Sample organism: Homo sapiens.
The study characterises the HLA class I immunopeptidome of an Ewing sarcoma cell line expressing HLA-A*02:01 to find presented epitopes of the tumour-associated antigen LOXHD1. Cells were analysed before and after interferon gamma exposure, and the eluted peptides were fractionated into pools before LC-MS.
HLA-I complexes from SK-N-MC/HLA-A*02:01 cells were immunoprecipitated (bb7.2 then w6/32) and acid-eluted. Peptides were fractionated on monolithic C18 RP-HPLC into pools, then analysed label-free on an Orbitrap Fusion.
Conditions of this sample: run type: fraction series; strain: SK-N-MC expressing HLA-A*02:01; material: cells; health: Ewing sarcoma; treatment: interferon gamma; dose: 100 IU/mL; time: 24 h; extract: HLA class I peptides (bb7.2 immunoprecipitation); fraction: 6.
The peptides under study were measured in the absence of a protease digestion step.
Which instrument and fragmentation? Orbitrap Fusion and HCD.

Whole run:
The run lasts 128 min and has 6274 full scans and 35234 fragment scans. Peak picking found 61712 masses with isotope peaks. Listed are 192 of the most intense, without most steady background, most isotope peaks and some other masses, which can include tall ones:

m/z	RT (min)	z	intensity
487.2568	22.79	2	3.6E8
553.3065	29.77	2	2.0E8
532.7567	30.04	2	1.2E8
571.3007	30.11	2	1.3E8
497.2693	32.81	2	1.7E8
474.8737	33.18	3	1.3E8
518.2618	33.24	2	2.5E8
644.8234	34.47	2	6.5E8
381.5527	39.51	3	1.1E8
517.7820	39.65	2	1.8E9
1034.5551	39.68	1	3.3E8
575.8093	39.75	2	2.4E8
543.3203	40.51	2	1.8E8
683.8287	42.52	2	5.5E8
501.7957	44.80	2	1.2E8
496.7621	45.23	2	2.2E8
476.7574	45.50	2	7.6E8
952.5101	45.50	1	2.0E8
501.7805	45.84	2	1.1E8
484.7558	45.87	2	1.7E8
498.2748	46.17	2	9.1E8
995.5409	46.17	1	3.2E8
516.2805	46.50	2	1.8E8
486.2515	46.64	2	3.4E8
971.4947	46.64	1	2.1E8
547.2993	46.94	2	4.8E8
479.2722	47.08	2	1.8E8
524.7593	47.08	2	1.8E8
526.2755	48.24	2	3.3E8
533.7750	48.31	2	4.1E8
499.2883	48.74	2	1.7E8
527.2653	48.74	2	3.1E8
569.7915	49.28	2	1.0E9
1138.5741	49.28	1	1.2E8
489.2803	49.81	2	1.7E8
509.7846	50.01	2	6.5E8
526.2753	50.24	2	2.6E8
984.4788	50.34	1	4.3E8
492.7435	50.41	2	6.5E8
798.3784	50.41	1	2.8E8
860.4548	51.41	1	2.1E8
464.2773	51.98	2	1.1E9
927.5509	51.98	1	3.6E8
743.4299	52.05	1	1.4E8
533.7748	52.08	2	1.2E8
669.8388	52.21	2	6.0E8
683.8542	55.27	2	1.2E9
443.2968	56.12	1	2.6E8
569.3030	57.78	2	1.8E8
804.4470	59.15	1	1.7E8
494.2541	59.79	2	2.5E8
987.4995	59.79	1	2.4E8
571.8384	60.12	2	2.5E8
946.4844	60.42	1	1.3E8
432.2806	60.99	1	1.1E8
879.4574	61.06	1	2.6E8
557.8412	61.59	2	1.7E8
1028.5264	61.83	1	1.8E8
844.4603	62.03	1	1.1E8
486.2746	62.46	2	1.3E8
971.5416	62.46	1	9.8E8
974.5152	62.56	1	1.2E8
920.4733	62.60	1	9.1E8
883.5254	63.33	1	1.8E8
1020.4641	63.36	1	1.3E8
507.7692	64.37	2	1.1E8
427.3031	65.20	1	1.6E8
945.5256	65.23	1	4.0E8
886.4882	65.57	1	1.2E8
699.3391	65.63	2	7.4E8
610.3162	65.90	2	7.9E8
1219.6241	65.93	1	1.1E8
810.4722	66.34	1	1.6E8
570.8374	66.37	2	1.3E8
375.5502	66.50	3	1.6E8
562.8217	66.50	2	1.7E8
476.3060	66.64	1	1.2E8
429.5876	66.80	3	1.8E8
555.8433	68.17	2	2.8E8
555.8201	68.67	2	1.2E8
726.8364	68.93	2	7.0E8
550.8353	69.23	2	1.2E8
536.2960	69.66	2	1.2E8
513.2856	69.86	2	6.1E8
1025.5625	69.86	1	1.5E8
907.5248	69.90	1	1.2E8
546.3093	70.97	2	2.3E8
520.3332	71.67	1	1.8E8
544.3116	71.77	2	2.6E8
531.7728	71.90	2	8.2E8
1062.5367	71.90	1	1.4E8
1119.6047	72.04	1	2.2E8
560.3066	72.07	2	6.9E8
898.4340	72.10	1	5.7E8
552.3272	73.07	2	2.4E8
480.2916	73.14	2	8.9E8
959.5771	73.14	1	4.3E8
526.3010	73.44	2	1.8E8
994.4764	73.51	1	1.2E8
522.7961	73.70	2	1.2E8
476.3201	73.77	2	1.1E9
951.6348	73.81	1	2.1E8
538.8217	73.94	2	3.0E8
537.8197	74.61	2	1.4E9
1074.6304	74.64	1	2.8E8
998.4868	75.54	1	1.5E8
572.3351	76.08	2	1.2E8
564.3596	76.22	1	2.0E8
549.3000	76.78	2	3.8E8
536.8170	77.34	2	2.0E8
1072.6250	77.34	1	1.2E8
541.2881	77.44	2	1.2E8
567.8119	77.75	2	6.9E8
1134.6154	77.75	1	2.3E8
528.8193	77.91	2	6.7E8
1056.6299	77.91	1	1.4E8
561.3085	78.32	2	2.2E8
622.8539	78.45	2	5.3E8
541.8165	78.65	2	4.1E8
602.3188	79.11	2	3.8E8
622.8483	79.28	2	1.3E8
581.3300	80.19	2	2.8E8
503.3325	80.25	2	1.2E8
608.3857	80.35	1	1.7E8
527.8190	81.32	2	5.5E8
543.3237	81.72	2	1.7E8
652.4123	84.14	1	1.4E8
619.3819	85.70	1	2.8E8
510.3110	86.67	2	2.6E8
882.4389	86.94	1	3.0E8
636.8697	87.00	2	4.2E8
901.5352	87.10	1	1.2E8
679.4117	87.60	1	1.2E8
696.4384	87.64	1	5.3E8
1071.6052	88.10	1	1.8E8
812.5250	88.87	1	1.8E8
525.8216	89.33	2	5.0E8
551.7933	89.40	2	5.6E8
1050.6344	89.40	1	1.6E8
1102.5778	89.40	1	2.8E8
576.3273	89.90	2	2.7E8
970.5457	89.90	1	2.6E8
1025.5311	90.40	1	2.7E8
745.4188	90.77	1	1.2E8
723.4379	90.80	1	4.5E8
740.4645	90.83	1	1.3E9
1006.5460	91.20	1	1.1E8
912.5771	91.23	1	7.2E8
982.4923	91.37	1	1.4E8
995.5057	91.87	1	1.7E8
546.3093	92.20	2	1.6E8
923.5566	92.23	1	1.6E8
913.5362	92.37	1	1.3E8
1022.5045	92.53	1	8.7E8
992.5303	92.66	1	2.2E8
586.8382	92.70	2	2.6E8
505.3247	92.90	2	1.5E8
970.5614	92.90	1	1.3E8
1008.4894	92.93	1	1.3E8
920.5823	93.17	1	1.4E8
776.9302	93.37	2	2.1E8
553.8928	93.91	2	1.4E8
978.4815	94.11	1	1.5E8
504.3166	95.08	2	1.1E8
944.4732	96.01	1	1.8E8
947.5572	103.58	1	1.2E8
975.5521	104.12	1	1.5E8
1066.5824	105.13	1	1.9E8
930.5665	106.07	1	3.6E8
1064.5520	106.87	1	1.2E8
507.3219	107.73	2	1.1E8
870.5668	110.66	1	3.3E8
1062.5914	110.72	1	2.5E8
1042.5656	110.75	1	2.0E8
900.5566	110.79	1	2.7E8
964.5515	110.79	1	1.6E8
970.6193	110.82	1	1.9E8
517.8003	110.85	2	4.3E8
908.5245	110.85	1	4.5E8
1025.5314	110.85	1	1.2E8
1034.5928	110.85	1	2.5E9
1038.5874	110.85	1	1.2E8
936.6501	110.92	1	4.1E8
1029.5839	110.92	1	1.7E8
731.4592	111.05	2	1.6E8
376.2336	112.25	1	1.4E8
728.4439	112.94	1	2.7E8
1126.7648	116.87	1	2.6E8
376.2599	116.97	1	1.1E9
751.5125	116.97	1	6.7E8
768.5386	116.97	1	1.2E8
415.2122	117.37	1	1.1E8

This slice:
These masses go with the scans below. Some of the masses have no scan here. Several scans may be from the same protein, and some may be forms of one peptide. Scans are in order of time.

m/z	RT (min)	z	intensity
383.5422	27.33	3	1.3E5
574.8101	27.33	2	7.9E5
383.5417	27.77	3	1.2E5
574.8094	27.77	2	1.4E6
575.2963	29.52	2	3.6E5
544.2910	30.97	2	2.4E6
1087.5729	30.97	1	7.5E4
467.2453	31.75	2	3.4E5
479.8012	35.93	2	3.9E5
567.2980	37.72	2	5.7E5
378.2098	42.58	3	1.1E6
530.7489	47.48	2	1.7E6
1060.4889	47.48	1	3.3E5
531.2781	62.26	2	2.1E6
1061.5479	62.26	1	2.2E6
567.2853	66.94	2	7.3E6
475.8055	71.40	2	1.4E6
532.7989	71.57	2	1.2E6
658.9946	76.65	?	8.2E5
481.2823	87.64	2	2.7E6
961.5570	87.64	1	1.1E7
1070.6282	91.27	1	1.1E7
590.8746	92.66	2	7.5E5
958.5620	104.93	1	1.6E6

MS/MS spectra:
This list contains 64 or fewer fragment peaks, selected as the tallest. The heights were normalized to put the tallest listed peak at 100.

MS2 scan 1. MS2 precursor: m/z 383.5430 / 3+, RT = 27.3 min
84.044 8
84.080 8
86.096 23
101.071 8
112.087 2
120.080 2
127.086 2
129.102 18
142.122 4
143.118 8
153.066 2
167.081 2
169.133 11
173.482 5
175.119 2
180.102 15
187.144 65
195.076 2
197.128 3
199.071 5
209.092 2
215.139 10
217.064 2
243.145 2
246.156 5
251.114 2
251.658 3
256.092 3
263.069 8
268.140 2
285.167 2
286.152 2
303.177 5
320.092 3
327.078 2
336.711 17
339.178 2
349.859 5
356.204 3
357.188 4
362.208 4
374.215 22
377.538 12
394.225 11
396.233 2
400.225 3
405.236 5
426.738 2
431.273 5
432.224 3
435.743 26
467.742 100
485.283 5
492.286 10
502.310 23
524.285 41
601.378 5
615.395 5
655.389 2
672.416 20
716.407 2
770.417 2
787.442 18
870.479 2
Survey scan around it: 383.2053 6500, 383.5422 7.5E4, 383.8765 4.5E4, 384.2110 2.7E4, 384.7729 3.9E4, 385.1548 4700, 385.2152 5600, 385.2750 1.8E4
Top hit: TLM(ox)DGLKQRA
Match confidence: firm, 99%
Source protein: Transitional endoplasmic reticulum ATPase (VCP, P55072)
What each peak is: 84.044: immonium Q-NH3, 84.080: immonium K-NH3, 86.096: immonium L/I, 101.071: immonium Q, 112.087: immonium R-NH3, 187.144: a2, 197.128: b2-H2O, 215.139: b2, 243.145: y4-NH3(2+), 246.156: y2, 251.658: y4(2+), 263.069: M(ox)D internal, 285.167: QR internal, 320.092: M(ox)DG internal, 336.711: y6(2+), 349.859: y9(3+), 356.204: y3-H2O, 357.188: y3-NH3, 362.208: prec-CH4SO(3+), 374.215: y3, 377.538: prec-H2O(3+), 394.225: y7(2+), 435.743: y8-CH4SO(2+), 467.742: y8(2+), 485.283: y4-NH3, 492.286: y9-CH4SO(2+), 502.310: y4, 524.285: y9(2+), 615.395: y5, 655.389: y6-NH3, 672.416: y6, 770.417: y7-NH3, 787.442: y7, 870.479: y8-CH4SO

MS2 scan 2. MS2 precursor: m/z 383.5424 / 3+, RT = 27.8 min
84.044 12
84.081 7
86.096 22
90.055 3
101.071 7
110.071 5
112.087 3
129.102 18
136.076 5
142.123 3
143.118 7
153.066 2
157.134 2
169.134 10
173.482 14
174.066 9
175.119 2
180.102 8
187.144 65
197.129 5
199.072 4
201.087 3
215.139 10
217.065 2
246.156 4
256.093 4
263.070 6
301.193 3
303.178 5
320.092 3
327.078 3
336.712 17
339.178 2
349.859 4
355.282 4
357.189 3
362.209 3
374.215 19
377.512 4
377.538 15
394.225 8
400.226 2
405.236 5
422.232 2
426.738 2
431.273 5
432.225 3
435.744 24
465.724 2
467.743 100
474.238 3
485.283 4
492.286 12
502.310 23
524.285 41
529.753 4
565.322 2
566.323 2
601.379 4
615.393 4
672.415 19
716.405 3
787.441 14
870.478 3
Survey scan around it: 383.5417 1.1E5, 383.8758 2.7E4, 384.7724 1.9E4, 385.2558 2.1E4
The same precursor as scan 1 and at about the same time. The peaks in common include that scan's y5, y6, y6(2+), y7, y7(2+), y8(2+), y9(2+) and y9(3+).
Top hit: TLM(ox)DGLKQRA
Match confidence: firm, 99%
Source protein: Transitional endoplasmic reticulum ATPase (VCP, P55072)
What each peak is: 84.044: immonium Q-NH3, 84.081: immonium K-NH3, 86.096: immonium L/I, 90.055: y1, 101.071: immonium Q, 112.087: immonium R-NH3, 187.144: a2, 197.129: b2-H2O, 215.139: b2, 246.156: y2, 263.070: M(ox)D internal, 320.092: M(ox)DG internal, 336.712: y6(2+), 349.859: y9(3+), 357.189: y3-NH3, 362.209: prec-CH4SO(3+), 374.215: y3, 377.538: prec-H2O(3+), 394.225: y7(2+), 435.744: y8-CH4SO(2+), 467.743: y8(2+), 485.283: y4-NH3, 492.286: y9-CH4SO(2+), 502.310: y4, 524.285: y9(2+), 615.393: y5, 672.415: y6, 787.441: y7, 870.478: y8-CH4SO

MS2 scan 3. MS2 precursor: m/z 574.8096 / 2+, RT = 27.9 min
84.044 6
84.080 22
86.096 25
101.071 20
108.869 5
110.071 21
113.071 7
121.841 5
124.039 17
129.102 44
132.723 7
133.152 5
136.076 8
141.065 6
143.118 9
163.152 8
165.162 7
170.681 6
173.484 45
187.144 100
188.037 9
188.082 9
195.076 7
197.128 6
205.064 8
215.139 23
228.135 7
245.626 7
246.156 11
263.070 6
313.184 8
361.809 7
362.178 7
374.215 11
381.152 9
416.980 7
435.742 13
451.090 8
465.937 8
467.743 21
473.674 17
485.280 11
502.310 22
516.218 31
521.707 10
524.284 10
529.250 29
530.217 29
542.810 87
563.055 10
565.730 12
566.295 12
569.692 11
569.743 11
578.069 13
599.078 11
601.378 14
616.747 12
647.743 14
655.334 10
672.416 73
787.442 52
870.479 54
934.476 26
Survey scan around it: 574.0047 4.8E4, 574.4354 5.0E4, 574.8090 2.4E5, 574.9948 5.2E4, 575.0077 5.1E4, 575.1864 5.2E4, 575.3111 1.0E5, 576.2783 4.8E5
Same neutral mass as scan 2, in a different charge state and at about the same time. Recurring here: scan 2's b2, y2, y3, y4, y6, y7, y8(2+) and y9(2+).
Top hit: TLM(ox)DGLKQRA
Match confidence: firm, 99%
Source protein: Transitional endoplasmic reticulum ATPase (VCP, P55072)
What each peak is: 84.044: immonium Q-NH3, 84.080: immonium K-NH3, 86.096: immonium L/I, 101.071: immonium Q, 187.144: a2, 197.128: b2-H2O, 215.139: b2, 246.156: y2, 362.178: b3, 374.215: y3, 435.742: y8-CH4SO(2+), 467.743: y8(2+), 485.280: y4-NH3, 502.310: y4, 516.218: b5-H2O, 524.284: y9(2+), 542.810: prec-CH4SO(2+), 566.295: prec-NH3(2+), 672.416: y6, 787.442: y7, 870.479: y8-CH4SO, 934.476: y8

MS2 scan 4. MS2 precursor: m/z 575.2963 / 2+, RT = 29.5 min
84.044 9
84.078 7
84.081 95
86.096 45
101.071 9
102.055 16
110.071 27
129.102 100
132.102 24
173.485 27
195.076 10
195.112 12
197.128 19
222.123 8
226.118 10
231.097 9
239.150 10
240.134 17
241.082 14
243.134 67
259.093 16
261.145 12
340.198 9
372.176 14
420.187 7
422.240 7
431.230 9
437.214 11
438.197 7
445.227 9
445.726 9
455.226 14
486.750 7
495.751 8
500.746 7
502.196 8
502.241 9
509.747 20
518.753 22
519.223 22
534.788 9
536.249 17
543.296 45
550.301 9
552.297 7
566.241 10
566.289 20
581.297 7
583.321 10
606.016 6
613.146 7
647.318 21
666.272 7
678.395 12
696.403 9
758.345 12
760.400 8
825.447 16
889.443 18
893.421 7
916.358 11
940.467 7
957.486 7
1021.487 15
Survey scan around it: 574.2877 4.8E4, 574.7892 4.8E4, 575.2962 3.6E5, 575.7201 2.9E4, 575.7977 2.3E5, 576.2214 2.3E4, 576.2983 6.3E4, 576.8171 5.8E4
Top hit: KQM(ox)DKIEEL
Match confidence: firm, 99%
Source protein: Ankyrin repeat domain-containing protein 26 (ANKRD26, Q9UPS8)
What each peak is: 84.044: immonium E-H2O, 84.081: immonium K-NH3, 86.096: immonium L/I, 101.071: immonium Q, 102.055: immonium E, 132.102: y1, 239.150: b2-H2O, 240.134: b2-NH3, 243.134: y2-H2O, 261.145: y2, 340.198: b3-CH4SO, 372.176: y3-H2O, 445.227: b7(2+), 445.726: b7(2+) 13C, 455.226: b4-CH4SO, 500.746: b8-H2O(2+), 502.196: b4-NH3, 502.241: y8-H2O(2+), 509.747: b8(2+), 519.223: b4, 543.296: prec-CH4SO(2+), 566.289: prec-H2O(2+), 583.321: b5-CH4SO, 647.318: b5, 696.403: b6-CH4SO, 760.400: b6, 825.447: b7-CH4SO, 889.443: b7, 893.421: y7, 957.486: y8-CH4SO, 1021.487: y8

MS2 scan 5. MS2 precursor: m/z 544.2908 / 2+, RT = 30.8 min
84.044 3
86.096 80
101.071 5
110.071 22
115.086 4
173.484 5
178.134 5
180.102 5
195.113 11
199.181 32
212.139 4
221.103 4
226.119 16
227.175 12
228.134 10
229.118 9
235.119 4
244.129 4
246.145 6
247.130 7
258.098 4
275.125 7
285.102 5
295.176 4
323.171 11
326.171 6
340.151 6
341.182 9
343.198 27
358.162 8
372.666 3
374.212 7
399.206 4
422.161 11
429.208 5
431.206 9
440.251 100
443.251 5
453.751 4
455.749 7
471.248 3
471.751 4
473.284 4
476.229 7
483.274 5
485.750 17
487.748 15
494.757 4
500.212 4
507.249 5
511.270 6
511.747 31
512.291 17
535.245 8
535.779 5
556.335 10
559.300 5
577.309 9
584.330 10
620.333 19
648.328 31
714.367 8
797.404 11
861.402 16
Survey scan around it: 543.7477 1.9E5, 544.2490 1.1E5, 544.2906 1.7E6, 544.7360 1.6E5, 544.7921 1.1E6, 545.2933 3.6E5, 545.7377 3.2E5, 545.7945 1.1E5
Top hit: ILM(ox)HHPPQV
Match confidence: firm, 99%
Source protein: BTB/POZ domain-containing protein KCTD20 (KCTD20, Q7Z5Y7)
What each peak is: 84.044: immonium Q-NH3, 86.096: immonium L/I, 101.071: immonium Q, 110.071: immonium H, 195.113: PP internal, 199.181: a2, 226.119: PQ internal, 227.175: b2, 228.134: y2-H2O, 229.118: y2-NH3, 235.119: HP internal, 246.145: y2, 247.130: b4-H2O(2+), 275.125: HH internal, 285.102: M(ox)H internal, 323.171: PPQ internal, 326.171: y3-NH3, 343.198: y3, 374.212: b3, 399.206: y7-CH4SO(2+), 422.161: M(ox)HH internal, 431.206: y7(2+), 440.251: y4, 455.749: y8-CH4SO(2+), 483.274: a4, 485.750: b8(2+), 487.748: y8(2+), 511.270: b4, 512.291: prec-CH4SO(2+), 535.245: LM(ox)HH internal, 535.779: prec-NH3(2+), 577.309: y5, 584.330: b5-CH4SO, 620.333: a5, 648.328: b5, 714.367: y6, 797.404: y7-CH4SO, 861.402: y7

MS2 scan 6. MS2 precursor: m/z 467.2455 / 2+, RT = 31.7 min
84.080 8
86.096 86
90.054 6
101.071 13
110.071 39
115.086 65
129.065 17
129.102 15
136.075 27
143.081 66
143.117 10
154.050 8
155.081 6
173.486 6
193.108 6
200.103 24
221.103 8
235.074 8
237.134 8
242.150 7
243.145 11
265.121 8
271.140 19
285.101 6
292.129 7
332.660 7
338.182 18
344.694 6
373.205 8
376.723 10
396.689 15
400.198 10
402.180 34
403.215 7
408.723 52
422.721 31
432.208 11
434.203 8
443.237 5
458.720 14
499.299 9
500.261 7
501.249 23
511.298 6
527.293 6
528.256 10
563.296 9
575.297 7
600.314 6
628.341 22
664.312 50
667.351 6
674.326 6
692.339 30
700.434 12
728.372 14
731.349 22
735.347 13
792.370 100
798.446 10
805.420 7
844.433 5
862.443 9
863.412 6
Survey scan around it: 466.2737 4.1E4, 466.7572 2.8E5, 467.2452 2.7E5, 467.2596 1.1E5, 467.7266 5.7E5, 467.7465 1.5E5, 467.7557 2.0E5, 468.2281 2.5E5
Top hit: AGIERM(ox)GLA
Match confidence: firm, 99%
Source protein: Heterogeneous nuclear ribonucleoprotein M (HNRNPM, P52272)
What each peak is: 86.096: immonium L/I, 90.054: y1, 101.071: a2, 129.065: b2, 242.150: b3, 403.215: y7(2+), 422.721: b8(2+), 499.299: a5, 527.293: b5, 563.296: y5, 628.341: y6-CH4SO, 667.351: b7-CH4SO, 674.326: b6, 692.339: y6, 731.349: b7, 798.446: y8-CH4SO, 805.420: y7, 844.433: b8, 862.443: y8
Probably mixed in: AAGAYVHM(ox)V (2+, m/z 467.73): 143.081: b2, 200.103: b3, 265.121: y2, 271.140: b4, 402.180: y3, 434.203: b5, 501.249: y4, 664.312: y5, 735.347: y6, 792.370: y7, 863.412: y8

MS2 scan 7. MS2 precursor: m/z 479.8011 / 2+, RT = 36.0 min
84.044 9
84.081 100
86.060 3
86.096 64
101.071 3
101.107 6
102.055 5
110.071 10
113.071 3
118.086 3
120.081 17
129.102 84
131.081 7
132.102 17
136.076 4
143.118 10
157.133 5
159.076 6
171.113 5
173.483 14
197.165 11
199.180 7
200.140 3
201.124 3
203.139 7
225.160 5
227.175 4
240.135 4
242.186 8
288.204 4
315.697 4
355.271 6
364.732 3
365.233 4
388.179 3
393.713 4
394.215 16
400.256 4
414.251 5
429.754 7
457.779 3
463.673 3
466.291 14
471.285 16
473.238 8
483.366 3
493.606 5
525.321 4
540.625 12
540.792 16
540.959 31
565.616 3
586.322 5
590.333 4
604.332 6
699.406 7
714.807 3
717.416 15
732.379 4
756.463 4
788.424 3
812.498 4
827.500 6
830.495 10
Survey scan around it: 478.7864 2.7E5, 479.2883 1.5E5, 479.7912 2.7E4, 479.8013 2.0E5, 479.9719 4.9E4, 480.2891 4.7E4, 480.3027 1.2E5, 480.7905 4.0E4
Top hit: KLLKGESAL
Match confidence: firm, 99%
Source protein: Arf-GAP with coiled-coil, ANK repeat and PH domain-containing protein 2 (ACAP2, Q15057)
What each peak is: 84.044: immonium E-H2O, 84.081: immonium K-NH3, 86.096: immonium L/I, 101.107: a1, 102.055: immonium E, 132.102: y1, 203.139: y2, 225.160: b2-NH3, 242.186: b2, 355.271: b3, 414.251: b8(2+), 471.285: prec-NH3(2+), 483.366: b4, 586.322: y6-H2O, 604.332: y6, 699.406: y7-H2O, 717.416: y7, 756.463: b7, 827.500: b8, 830.495: y8

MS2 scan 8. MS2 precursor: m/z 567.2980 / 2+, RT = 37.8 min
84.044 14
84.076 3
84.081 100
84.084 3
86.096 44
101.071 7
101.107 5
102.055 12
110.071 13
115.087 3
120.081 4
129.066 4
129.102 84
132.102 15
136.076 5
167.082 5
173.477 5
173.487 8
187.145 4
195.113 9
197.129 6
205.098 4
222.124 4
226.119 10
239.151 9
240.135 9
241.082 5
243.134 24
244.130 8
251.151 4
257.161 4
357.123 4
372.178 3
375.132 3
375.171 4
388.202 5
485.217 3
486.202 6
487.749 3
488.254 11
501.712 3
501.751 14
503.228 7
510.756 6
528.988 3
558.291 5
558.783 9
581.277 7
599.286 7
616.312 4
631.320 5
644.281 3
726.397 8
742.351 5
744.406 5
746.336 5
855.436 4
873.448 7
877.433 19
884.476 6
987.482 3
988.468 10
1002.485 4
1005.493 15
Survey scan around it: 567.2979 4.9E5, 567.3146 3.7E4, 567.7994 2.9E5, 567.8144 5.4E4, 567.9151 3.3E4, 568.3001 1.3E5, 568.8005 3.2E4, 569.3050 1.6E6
Against scan 4, this peptide measures about 16.00 Da lighter. Recurring here: that scan's y1. Moved by the same mass, divided by the ion's charge: scan 4's b4 to 503.228, b5 to 631.320, b6 to 744.406, b7 to 873.448, b8(2+) to 501.751.
Top hit: KQMDKIEEL
Match confidence: firm, 99%
Source protein: Ankyrin repeat domain-containing protein 26 (ANKRD26, Q9UPS8)
What each peak is: 84.044: immonium E-H2O, 84.081: immonium K-NH3, 86.096: immonium L/I, 101.071: immonium Q, 101.107: a1, 102.055: immonium E, 132.102: y1, 239.151: b2-H2O, 240.135: b2-NH3, 243.134: y2-H2O, 257.161: b2, 372.178: y3-H2O, 375.132: QMD internal, 375.171: MDK internal, 388.202: b3, 485.217: b4-H2O, 486.202: b4-NH3, 488.254: MDKI internal, 501.751: b8(2+), 503.228: b4, 558.291: prec-H2O(2+), 558.783: prec-NH3(2+), 631.320: b5, 726.397: b6-H2O, 744.406: b6, 855.436: b7-H2O, 873.448: b7, 877.433: y7, 987.482: y8-H2O, 988.468: y8-NH3, 1002.485: b8, 1005.493: y8

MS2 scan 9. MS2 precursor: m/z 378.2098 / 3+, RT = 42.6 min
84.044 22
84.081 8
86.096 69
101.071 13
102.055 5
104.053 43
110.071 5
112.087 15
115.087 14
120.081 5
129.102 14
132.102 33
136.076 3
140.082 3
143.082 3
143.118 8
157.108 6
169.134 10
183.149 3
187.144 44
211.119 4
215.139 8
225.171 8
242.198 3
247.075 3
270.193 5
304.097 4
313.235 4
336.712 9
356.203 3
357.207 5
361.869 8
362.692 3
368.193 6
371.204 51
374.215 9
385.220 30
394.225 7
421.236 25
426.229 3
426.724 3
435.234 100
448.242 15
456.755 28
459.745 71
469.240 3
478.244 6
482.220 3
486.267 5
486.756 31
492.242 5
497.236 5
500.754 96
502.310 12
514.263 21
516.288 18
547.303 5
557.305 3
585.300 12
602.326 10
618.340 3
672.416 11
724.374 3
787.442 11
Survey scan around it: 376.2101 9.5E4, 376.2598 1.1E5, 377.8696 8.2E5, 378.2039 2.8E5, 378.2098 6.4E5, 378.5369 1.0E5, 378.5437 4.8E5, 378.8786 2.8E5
Relative to scan 3, this peptide measures about 16.00 Da lighter. Shared peaks include that scan's b2, y3, y4, y6 and y7. Shifted by that mass, divided by the ion's charge: that scan's y8(2+) to 459.745, y9(2+) to 516.288.
Top hit: TLMDGLKQRA
Match confidence: firm, 99%
Source protein: Transitional endoplasmic reticulum ATPase (VCP, P55072)
What each peak is: 84.044: immonium Q-NH3, 84.081: immonium K-NH3, 86.096: immonium L/I, 101.071: immonium Q, 104.053: immonium M, 112.087: immonium R-NH3, 187.144: a2, 215.139: b2, 247.075: MD internal, 304.097: MDG internal, 336.712: y6(2+), 356.203: y3-H2O, 371.204: b7-H2O(2+), 374.215: y3, 385.220: y7-H2O(2+), 394.225: y7(2+), 435.234: b8-H2O(2+), 459.745: y8(2+), 502.310: y4, 516.288: y9(2+), 672.416: y6, 787.442: y7
Probably mixed in: RLDEARQML (3+, m/z 377.87): 132.102: y1, 270.193: b2, 514.263: b4, 547.303: y4, 585.300: b5, 618.340: y5

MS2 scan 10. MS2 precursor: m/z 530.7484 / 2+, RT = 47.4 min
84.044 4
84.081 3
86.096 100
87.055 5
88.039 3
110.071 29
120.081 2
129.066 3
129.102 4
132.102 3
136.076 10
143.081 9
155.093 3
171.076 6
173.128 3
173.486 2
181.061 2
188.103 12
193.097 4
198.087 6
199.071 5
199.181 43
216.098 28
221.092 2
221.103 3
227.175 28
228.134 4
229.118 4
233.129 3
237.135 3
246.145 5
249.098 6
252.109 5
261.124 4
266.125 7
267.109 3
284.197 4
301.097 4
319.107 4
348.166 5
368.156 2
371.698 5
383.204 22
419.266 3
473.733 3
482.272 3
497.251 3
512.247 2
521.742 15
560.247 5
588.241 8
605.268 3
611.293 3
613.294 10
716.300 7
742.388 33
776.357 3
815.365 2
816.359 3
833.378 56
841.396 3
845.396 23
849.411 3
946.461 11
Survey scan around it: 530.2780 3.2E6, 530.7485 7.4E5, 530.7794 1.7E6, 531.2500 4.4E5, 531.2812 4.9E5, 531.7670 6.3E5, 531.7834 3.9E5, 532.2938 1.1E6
Top hit: NTCPYVHNI
Match confidence: firm, 99%
Source protein: DNA-directed RNA polymerase III subunit RPC10 (POLR3K, Q9Y2Y1)
What each peak is: 86.096: immonium L/I, 87.055: a1, 110.071: immonium H, 132.102: y1, 136.076: immonium Y, 188.103: a2, 198.087: b2-H2O, 199.071: b2-NH3, 216.098: b2, 228.134: y2-H2O, 229.118: y2-NH3, 233.129: y4-NH3(2+), 237.135: VH internal, 246.145: y2, 252.109: HN internal, 261.124: PY internal, 301.097: b3-H2O, 319.107: b3, 371.698: y6(2+), 383.204: y3, 482.272: y4, 497.251: PYVH internal, 521.742: prec-H2O(2+), 611.293: PYVHN internal, 742.388: y6, 845.396: y7
Probably mixed in: ILGYTEHQV (2+, m/z 530.28): 227.175: b2, 284.197: b3, 512.247: y4, 613.294: y5, 776.357: y6, 833.378: y7, 946.461: y8

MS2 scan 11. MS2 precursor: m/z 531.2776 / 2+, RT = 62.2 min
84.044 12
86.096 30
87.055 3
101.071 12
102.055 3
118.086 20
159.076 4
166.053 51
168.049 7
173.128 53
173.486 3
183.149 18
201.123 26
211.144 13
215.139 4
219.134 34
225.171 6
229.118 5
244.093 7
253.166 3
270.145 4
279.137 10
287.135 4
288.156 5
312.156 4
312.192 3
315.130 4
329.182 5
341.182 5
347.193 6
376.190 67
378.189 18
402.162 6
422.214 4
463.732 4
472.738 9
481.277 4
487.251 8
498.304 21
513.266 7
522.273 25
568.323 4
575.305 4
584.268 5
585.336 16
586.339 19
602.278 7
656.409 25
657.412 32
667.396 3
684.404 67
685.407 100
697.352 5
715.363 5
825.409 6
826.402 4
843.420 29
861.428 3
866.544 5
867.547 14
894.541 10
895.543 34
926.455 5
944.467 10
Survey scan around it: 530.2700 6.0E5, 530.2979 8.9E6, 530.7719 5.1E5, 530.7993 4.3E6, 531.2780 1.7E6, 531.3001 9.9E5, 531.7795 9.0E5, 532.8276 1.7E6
Top hit: SLSAQDLQTV
Match confidence: firm, 99%
Source protein: Fanconi anemia group C protein (FANCC, Q00597)
What each peak is: 84.044: immonium Q-NH3, 86.096: immonium L/I, 101.071: immonium Q, 118.086: y1, 173.128: a2, 201.123: b2, 219.134: y2, 270.145: b3-H2O, 287.135: SAQ internal, 288.156: b3, 315.130: AQD internal, 329.182: y3-H2O, 341.182: b4-H2O, 347.193: y3, 402.162: SAQD internal, 487.251: b5, 522.273: prec-H2O(2+), 575.305: y5, 584.268: b6-H2O, 602.278: b6, 697.352: b7-H2O, 715.363: b7, 825.409: b8-H2O, 826.402: b8-NH3, 843.420: b8, 861.428: y8, 926.455: b9-H2O, 944.467: b9
Probably mixed in: RLIDSVPLM(ox) (2+, m/z 530.30): 166.053: y1, 279.137: y2, 376.190: y3, 498.304: b4, 585.336: b5, 684.404: b6, 894.541: b8

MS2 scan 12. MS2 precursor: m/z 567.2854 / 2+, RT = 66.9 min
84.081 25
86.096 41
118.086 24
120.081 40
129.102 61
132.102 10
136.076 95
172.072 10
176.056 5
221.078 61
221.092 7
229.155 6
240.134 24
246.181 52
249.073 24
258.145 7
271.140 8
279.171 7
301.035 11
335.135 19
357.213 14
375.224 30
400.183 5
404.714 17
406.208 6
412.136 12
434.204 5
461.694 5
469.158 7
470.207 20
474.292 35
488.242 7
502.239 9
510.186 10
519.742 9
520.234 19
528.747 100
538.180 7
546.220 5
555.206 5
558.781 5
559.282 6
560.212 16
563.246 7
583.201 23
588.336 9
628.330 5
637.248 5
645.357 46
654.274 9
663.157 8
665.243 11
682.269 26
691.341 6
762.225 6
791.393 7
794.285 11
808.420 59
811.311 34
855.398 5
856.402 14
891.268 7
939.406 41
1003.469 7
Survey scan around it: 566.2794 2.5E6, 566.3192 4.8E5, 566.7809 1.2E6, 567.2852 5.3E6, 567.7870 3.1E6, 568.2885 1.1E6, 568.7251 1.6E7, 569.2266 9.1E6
Top hit: no confident match

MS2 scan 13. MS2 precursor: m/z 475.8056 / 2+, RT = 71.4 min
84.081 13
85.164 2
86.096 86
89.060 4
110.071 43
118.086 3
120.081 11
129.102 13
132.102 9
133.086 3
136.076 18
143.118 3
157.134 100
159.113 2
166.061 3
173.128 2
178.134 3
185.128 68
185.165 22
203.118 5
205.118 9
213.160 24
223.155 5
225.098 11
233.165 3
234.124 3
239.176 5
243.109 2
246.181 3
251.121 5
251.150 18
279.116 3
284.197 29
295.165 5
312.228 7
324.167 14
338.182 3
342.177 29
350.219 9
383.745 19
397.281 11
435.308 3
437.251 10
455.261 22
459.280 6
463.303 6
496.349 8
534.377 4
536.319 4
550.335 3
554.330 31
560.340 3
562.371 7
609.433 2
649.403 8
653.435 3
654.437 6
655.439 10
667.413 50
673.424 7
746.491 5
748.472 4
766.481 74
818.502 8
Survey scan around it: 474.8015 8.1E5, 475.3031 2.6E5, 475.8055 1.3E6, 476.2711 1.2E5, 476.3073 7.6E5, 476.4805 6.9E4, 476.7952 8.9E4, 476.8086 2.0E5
Top hit: AIVLVLHSV
Match confidence: firm, 99%
Source protein: Ubiquitin-like protein 7 (UBL7, Q96S82)
What each peak is: 86.096: immonium L/I, 110.071: immonium H, 118.086: y1, 157.134: a2, 185.128: b2, 185.165: IV-CO internal, 205.118: y2, 213.160: IV internal, 223.155: LH-CO internal, 225.098: HS internal, 251.150: LH internal, 284.197: b3, 312.228: VLV internal, 324.167: y3-H2O, 338.182: LHS internal, 342.177: y3, 350.219: VLH internal, 383.745: y7(2+), 397.281: b4, 437.251: y4-H2O, 455.261: y4, 463.303: LVLH internal, 496.349: b5, 536.319: y5-H2O, 554.330: y5, 609.433: b6, 649.403: y6-H2O, 667.413: y6, 746.491: b7, 748.472: y7-H2O, 766.481: y7

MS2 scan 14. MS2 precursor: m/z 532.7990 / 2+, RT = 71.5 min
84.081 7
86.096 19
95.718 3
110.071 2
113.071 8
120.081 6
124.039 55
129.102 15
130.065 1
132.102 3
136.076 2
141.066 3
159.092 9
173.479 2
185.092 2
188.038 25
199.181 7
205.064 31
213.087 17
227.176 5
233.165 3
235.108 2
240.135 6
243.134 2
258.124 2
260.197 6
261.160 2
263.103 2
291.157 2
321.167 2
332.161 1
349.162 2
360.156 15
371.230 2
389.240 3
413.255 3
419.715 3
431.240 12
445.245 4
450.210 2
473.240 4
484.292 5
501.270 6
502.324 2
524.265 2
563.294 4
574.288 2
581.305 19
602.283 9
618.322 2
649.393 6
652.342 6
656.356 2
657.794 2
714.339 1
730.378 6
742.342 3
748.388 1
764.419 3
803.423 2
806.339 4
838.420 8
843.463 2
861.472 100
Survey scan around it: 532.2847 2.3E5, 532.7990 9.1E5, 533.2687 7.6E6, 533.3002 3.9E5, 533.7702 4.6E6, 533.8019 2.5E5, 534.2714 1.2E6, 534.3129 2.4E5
Top hit: LLWAPGGHTI
Match confidence: good, 90%
Source protein: Fanconi anemia group C protein (FANCC, Q00597)
What each peak is: 86.096: immonium L/I, 110.071: immonium H, 132.102: y1, 159.092: immonium W, 199.181: a2, 227.176: b2, 291.157: y6(2+), 413.255: b3, 419.715: y8(2+), 484.292: b4, 563.294: y6-H2O, 581.305: y6, 652.342: y7, 838.420: y8
Probably mixed in: GM(ox)PDFLEKL (2+, m/z 533.27): 205.064: b2, 260.197: y2, 389.240: y3, 502.324: y4, 649.393: y5, 764.419: y6, 806.339: b7, 861.472: y7

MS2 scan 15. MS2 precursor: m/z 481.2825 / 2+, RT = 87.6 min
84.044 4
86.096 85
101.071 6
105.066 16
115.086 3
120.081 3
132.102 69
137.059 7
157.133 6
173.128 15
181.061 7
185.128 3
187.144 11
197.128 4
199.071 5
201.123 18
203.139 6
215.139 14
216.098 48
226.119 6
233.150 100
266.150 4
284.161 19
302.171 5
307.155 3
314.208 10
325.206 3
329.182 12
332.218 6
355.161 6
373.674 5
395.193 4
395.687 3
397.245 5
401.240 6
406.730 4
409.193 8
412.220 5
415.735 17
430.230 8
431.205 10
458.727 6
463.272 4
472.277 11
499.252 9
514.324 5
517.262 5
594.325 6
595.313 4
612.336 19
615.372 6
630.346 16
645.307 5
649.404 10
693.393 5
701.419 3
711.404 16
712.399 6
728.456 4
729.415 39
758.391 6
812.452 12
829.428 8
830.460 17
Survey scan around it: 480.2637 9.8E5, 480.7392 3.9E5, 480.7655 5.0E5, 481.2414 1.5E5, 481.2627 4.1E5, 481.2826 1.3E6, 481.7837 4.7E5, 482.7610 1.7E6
Top hit: SQITSLVTL
Match confidence: firm, 99%
Source protein: Origin recognition complex subunit 5 (ORC5, O43913)
What each peak is: 84.044: immonium Q-NH3, 86.096: immonium L/I, 101.071: immonium Q, 132.102: y1, 173.128: SL-CO internal, 199.071: b2-NH3, 201.123: SL internal, 215.139: y2-H2O, 216.098: b2, 233.150: y2, 284.161: ITS-H2O internal, 302.171: ITS internal, 314.208: y3-H2O, 329.182: b3, 332.218: y3, 401.240: TSLV internal, 412.220: b4-H2O, 430.230: b4, 472.277: prec-H2O(2+), 499.252: b5-H2O, 514.324: y5-H2O, 517.262: b5, 612.336: b6-H2O, 615.372: y6-H2O, 630.346: b6, 701.419: a7, 711.404: b7-H2O, 728.456: y7-H2O, 729.415: b7, 812.452: b8-H2O, 830.460: b8

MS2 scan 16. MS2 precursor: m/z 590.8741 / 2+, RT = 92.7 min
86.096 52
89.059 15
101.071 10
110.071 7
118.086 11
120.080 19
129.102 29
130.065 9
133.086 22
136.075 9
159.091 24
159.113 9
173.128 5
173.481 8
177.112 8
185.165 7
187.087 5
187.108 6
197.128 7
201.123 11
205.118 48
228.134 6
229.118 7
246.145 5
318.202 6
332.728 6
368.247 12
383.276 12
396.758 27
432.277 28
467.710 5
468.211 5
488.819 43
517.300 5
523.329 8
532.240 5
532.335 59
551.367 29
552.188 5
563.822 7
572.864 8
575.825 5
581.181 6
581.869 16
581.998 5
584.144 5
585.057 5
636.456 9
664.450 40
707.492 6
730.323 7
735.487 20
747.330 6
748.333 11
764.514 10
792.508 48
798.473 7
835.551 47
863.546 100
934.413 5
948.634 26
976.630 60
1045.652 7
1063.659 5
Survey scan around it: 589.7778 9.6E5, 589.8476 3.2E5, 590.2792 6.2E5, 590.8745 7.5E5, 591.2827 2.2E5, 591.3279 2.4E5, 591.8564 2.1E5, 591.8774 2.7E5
Top hit: RLLPALAGALSV
Match confidence: firm, 99%
Source protein: Protein O-mannosyl-transferase 1 (POMT1, Q9Y6A1)
What each peak is: 86.096: immonium L/I, 118.086: y1, 173.128: LS-CO internal, 187.108: y2-H2O, 201.123: LS internal, 205.118: y2, 318.202: y3, 332.728: b6(2+), 368.247: b7(2+), 383.276: b3, 396.758: b8(2+), 432.277: b9(2+), 488.819: b10(2+), 517.300: y6, 523.329: b11-H2O(2+), 532.335: b11(2+), 551.367: b5, 581.869: prec-H2O(2+), 636.456: a6, 664.450: b6, 707.492: a7, 735.487: b7, 764.514: a8, 792.508: b8, 798.473: y9, 835.551: a9, 863.546: b9, 948.634: a10, 976.630: b10, 1045.652: b11-H2O, 1063.659: b11

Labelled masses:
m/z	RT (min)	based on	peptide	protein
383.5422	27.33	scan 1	TLM(ox)DGLKQRA	VCP
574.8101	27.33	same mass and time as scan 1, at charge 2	TLM(ox)DGLKQRA	VCP
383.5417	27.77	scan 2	TLM(ox)DGLKQRA	VCP
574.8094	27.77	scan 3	TLM(ox)DGLKQRA	VCP
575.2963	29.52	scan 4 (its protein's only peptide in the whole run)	KQM(ox)DKIEEL	ANKRD26 (rests on one peptide)
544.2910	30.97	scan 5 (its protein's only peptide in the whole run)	ILM(ox)HHPPQV	KCTD20 (rests on one peptide)
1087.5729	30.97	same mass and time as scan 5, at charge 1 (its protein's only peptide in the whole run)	ILM(ox)HHPPQV	KCTD20 (rests on one peptide)
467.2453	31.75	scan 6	AGIERM(ox)GLA	HNRNPM
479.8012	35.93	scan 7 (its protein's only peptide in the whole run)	KLLKGESAL	ACAP2 (rests on one peptide)
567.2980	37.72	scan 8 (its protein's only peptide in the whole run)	KQMDKIEEL	ANKRD26 (rests on one peptide)
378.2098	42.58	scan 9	TLMDGLKQRA	VCP
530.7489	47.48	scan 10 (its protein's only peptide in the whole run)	NTCPYVHNI	POLR3K (rests on one peptide)
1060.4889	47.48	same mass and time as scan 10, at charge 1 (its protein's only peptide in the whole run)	NTCPYVHNI	POLR3K (rests on one peptide)
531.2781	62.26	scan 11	SLSAQDLQTV	FANCC
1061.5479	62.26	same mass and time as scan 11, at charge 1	SLSAQDLQTV	FANCC
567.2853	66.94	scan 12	unknown	-
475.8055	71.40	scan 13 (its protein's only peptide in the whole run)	AIVLVLHSV	UBL7 (rests on one peptide)
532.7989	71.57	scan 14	LLWAPGGHTI	FANCC
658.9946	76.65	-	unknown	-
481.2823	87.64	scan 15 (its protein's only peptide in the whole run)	SQITSLVTL	ORC5 (rests on one peptide)
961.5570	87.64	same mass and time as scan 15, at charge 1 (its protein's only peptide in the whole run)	SQITSLVTL	ORC5 (rests on one peptide)
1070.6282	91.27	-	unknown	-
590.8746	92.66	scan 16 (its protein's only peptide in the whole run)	RLLPALAGALSV	POMT1 (rests on one peptide)
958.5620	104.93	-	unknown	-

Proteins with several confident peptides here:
- Scans 11 and 14: 2 peptides of Fanconi anemia group C protein (FANCC, Q00597). These scans cover residues 461-470 and 495-504 of its 558 residues.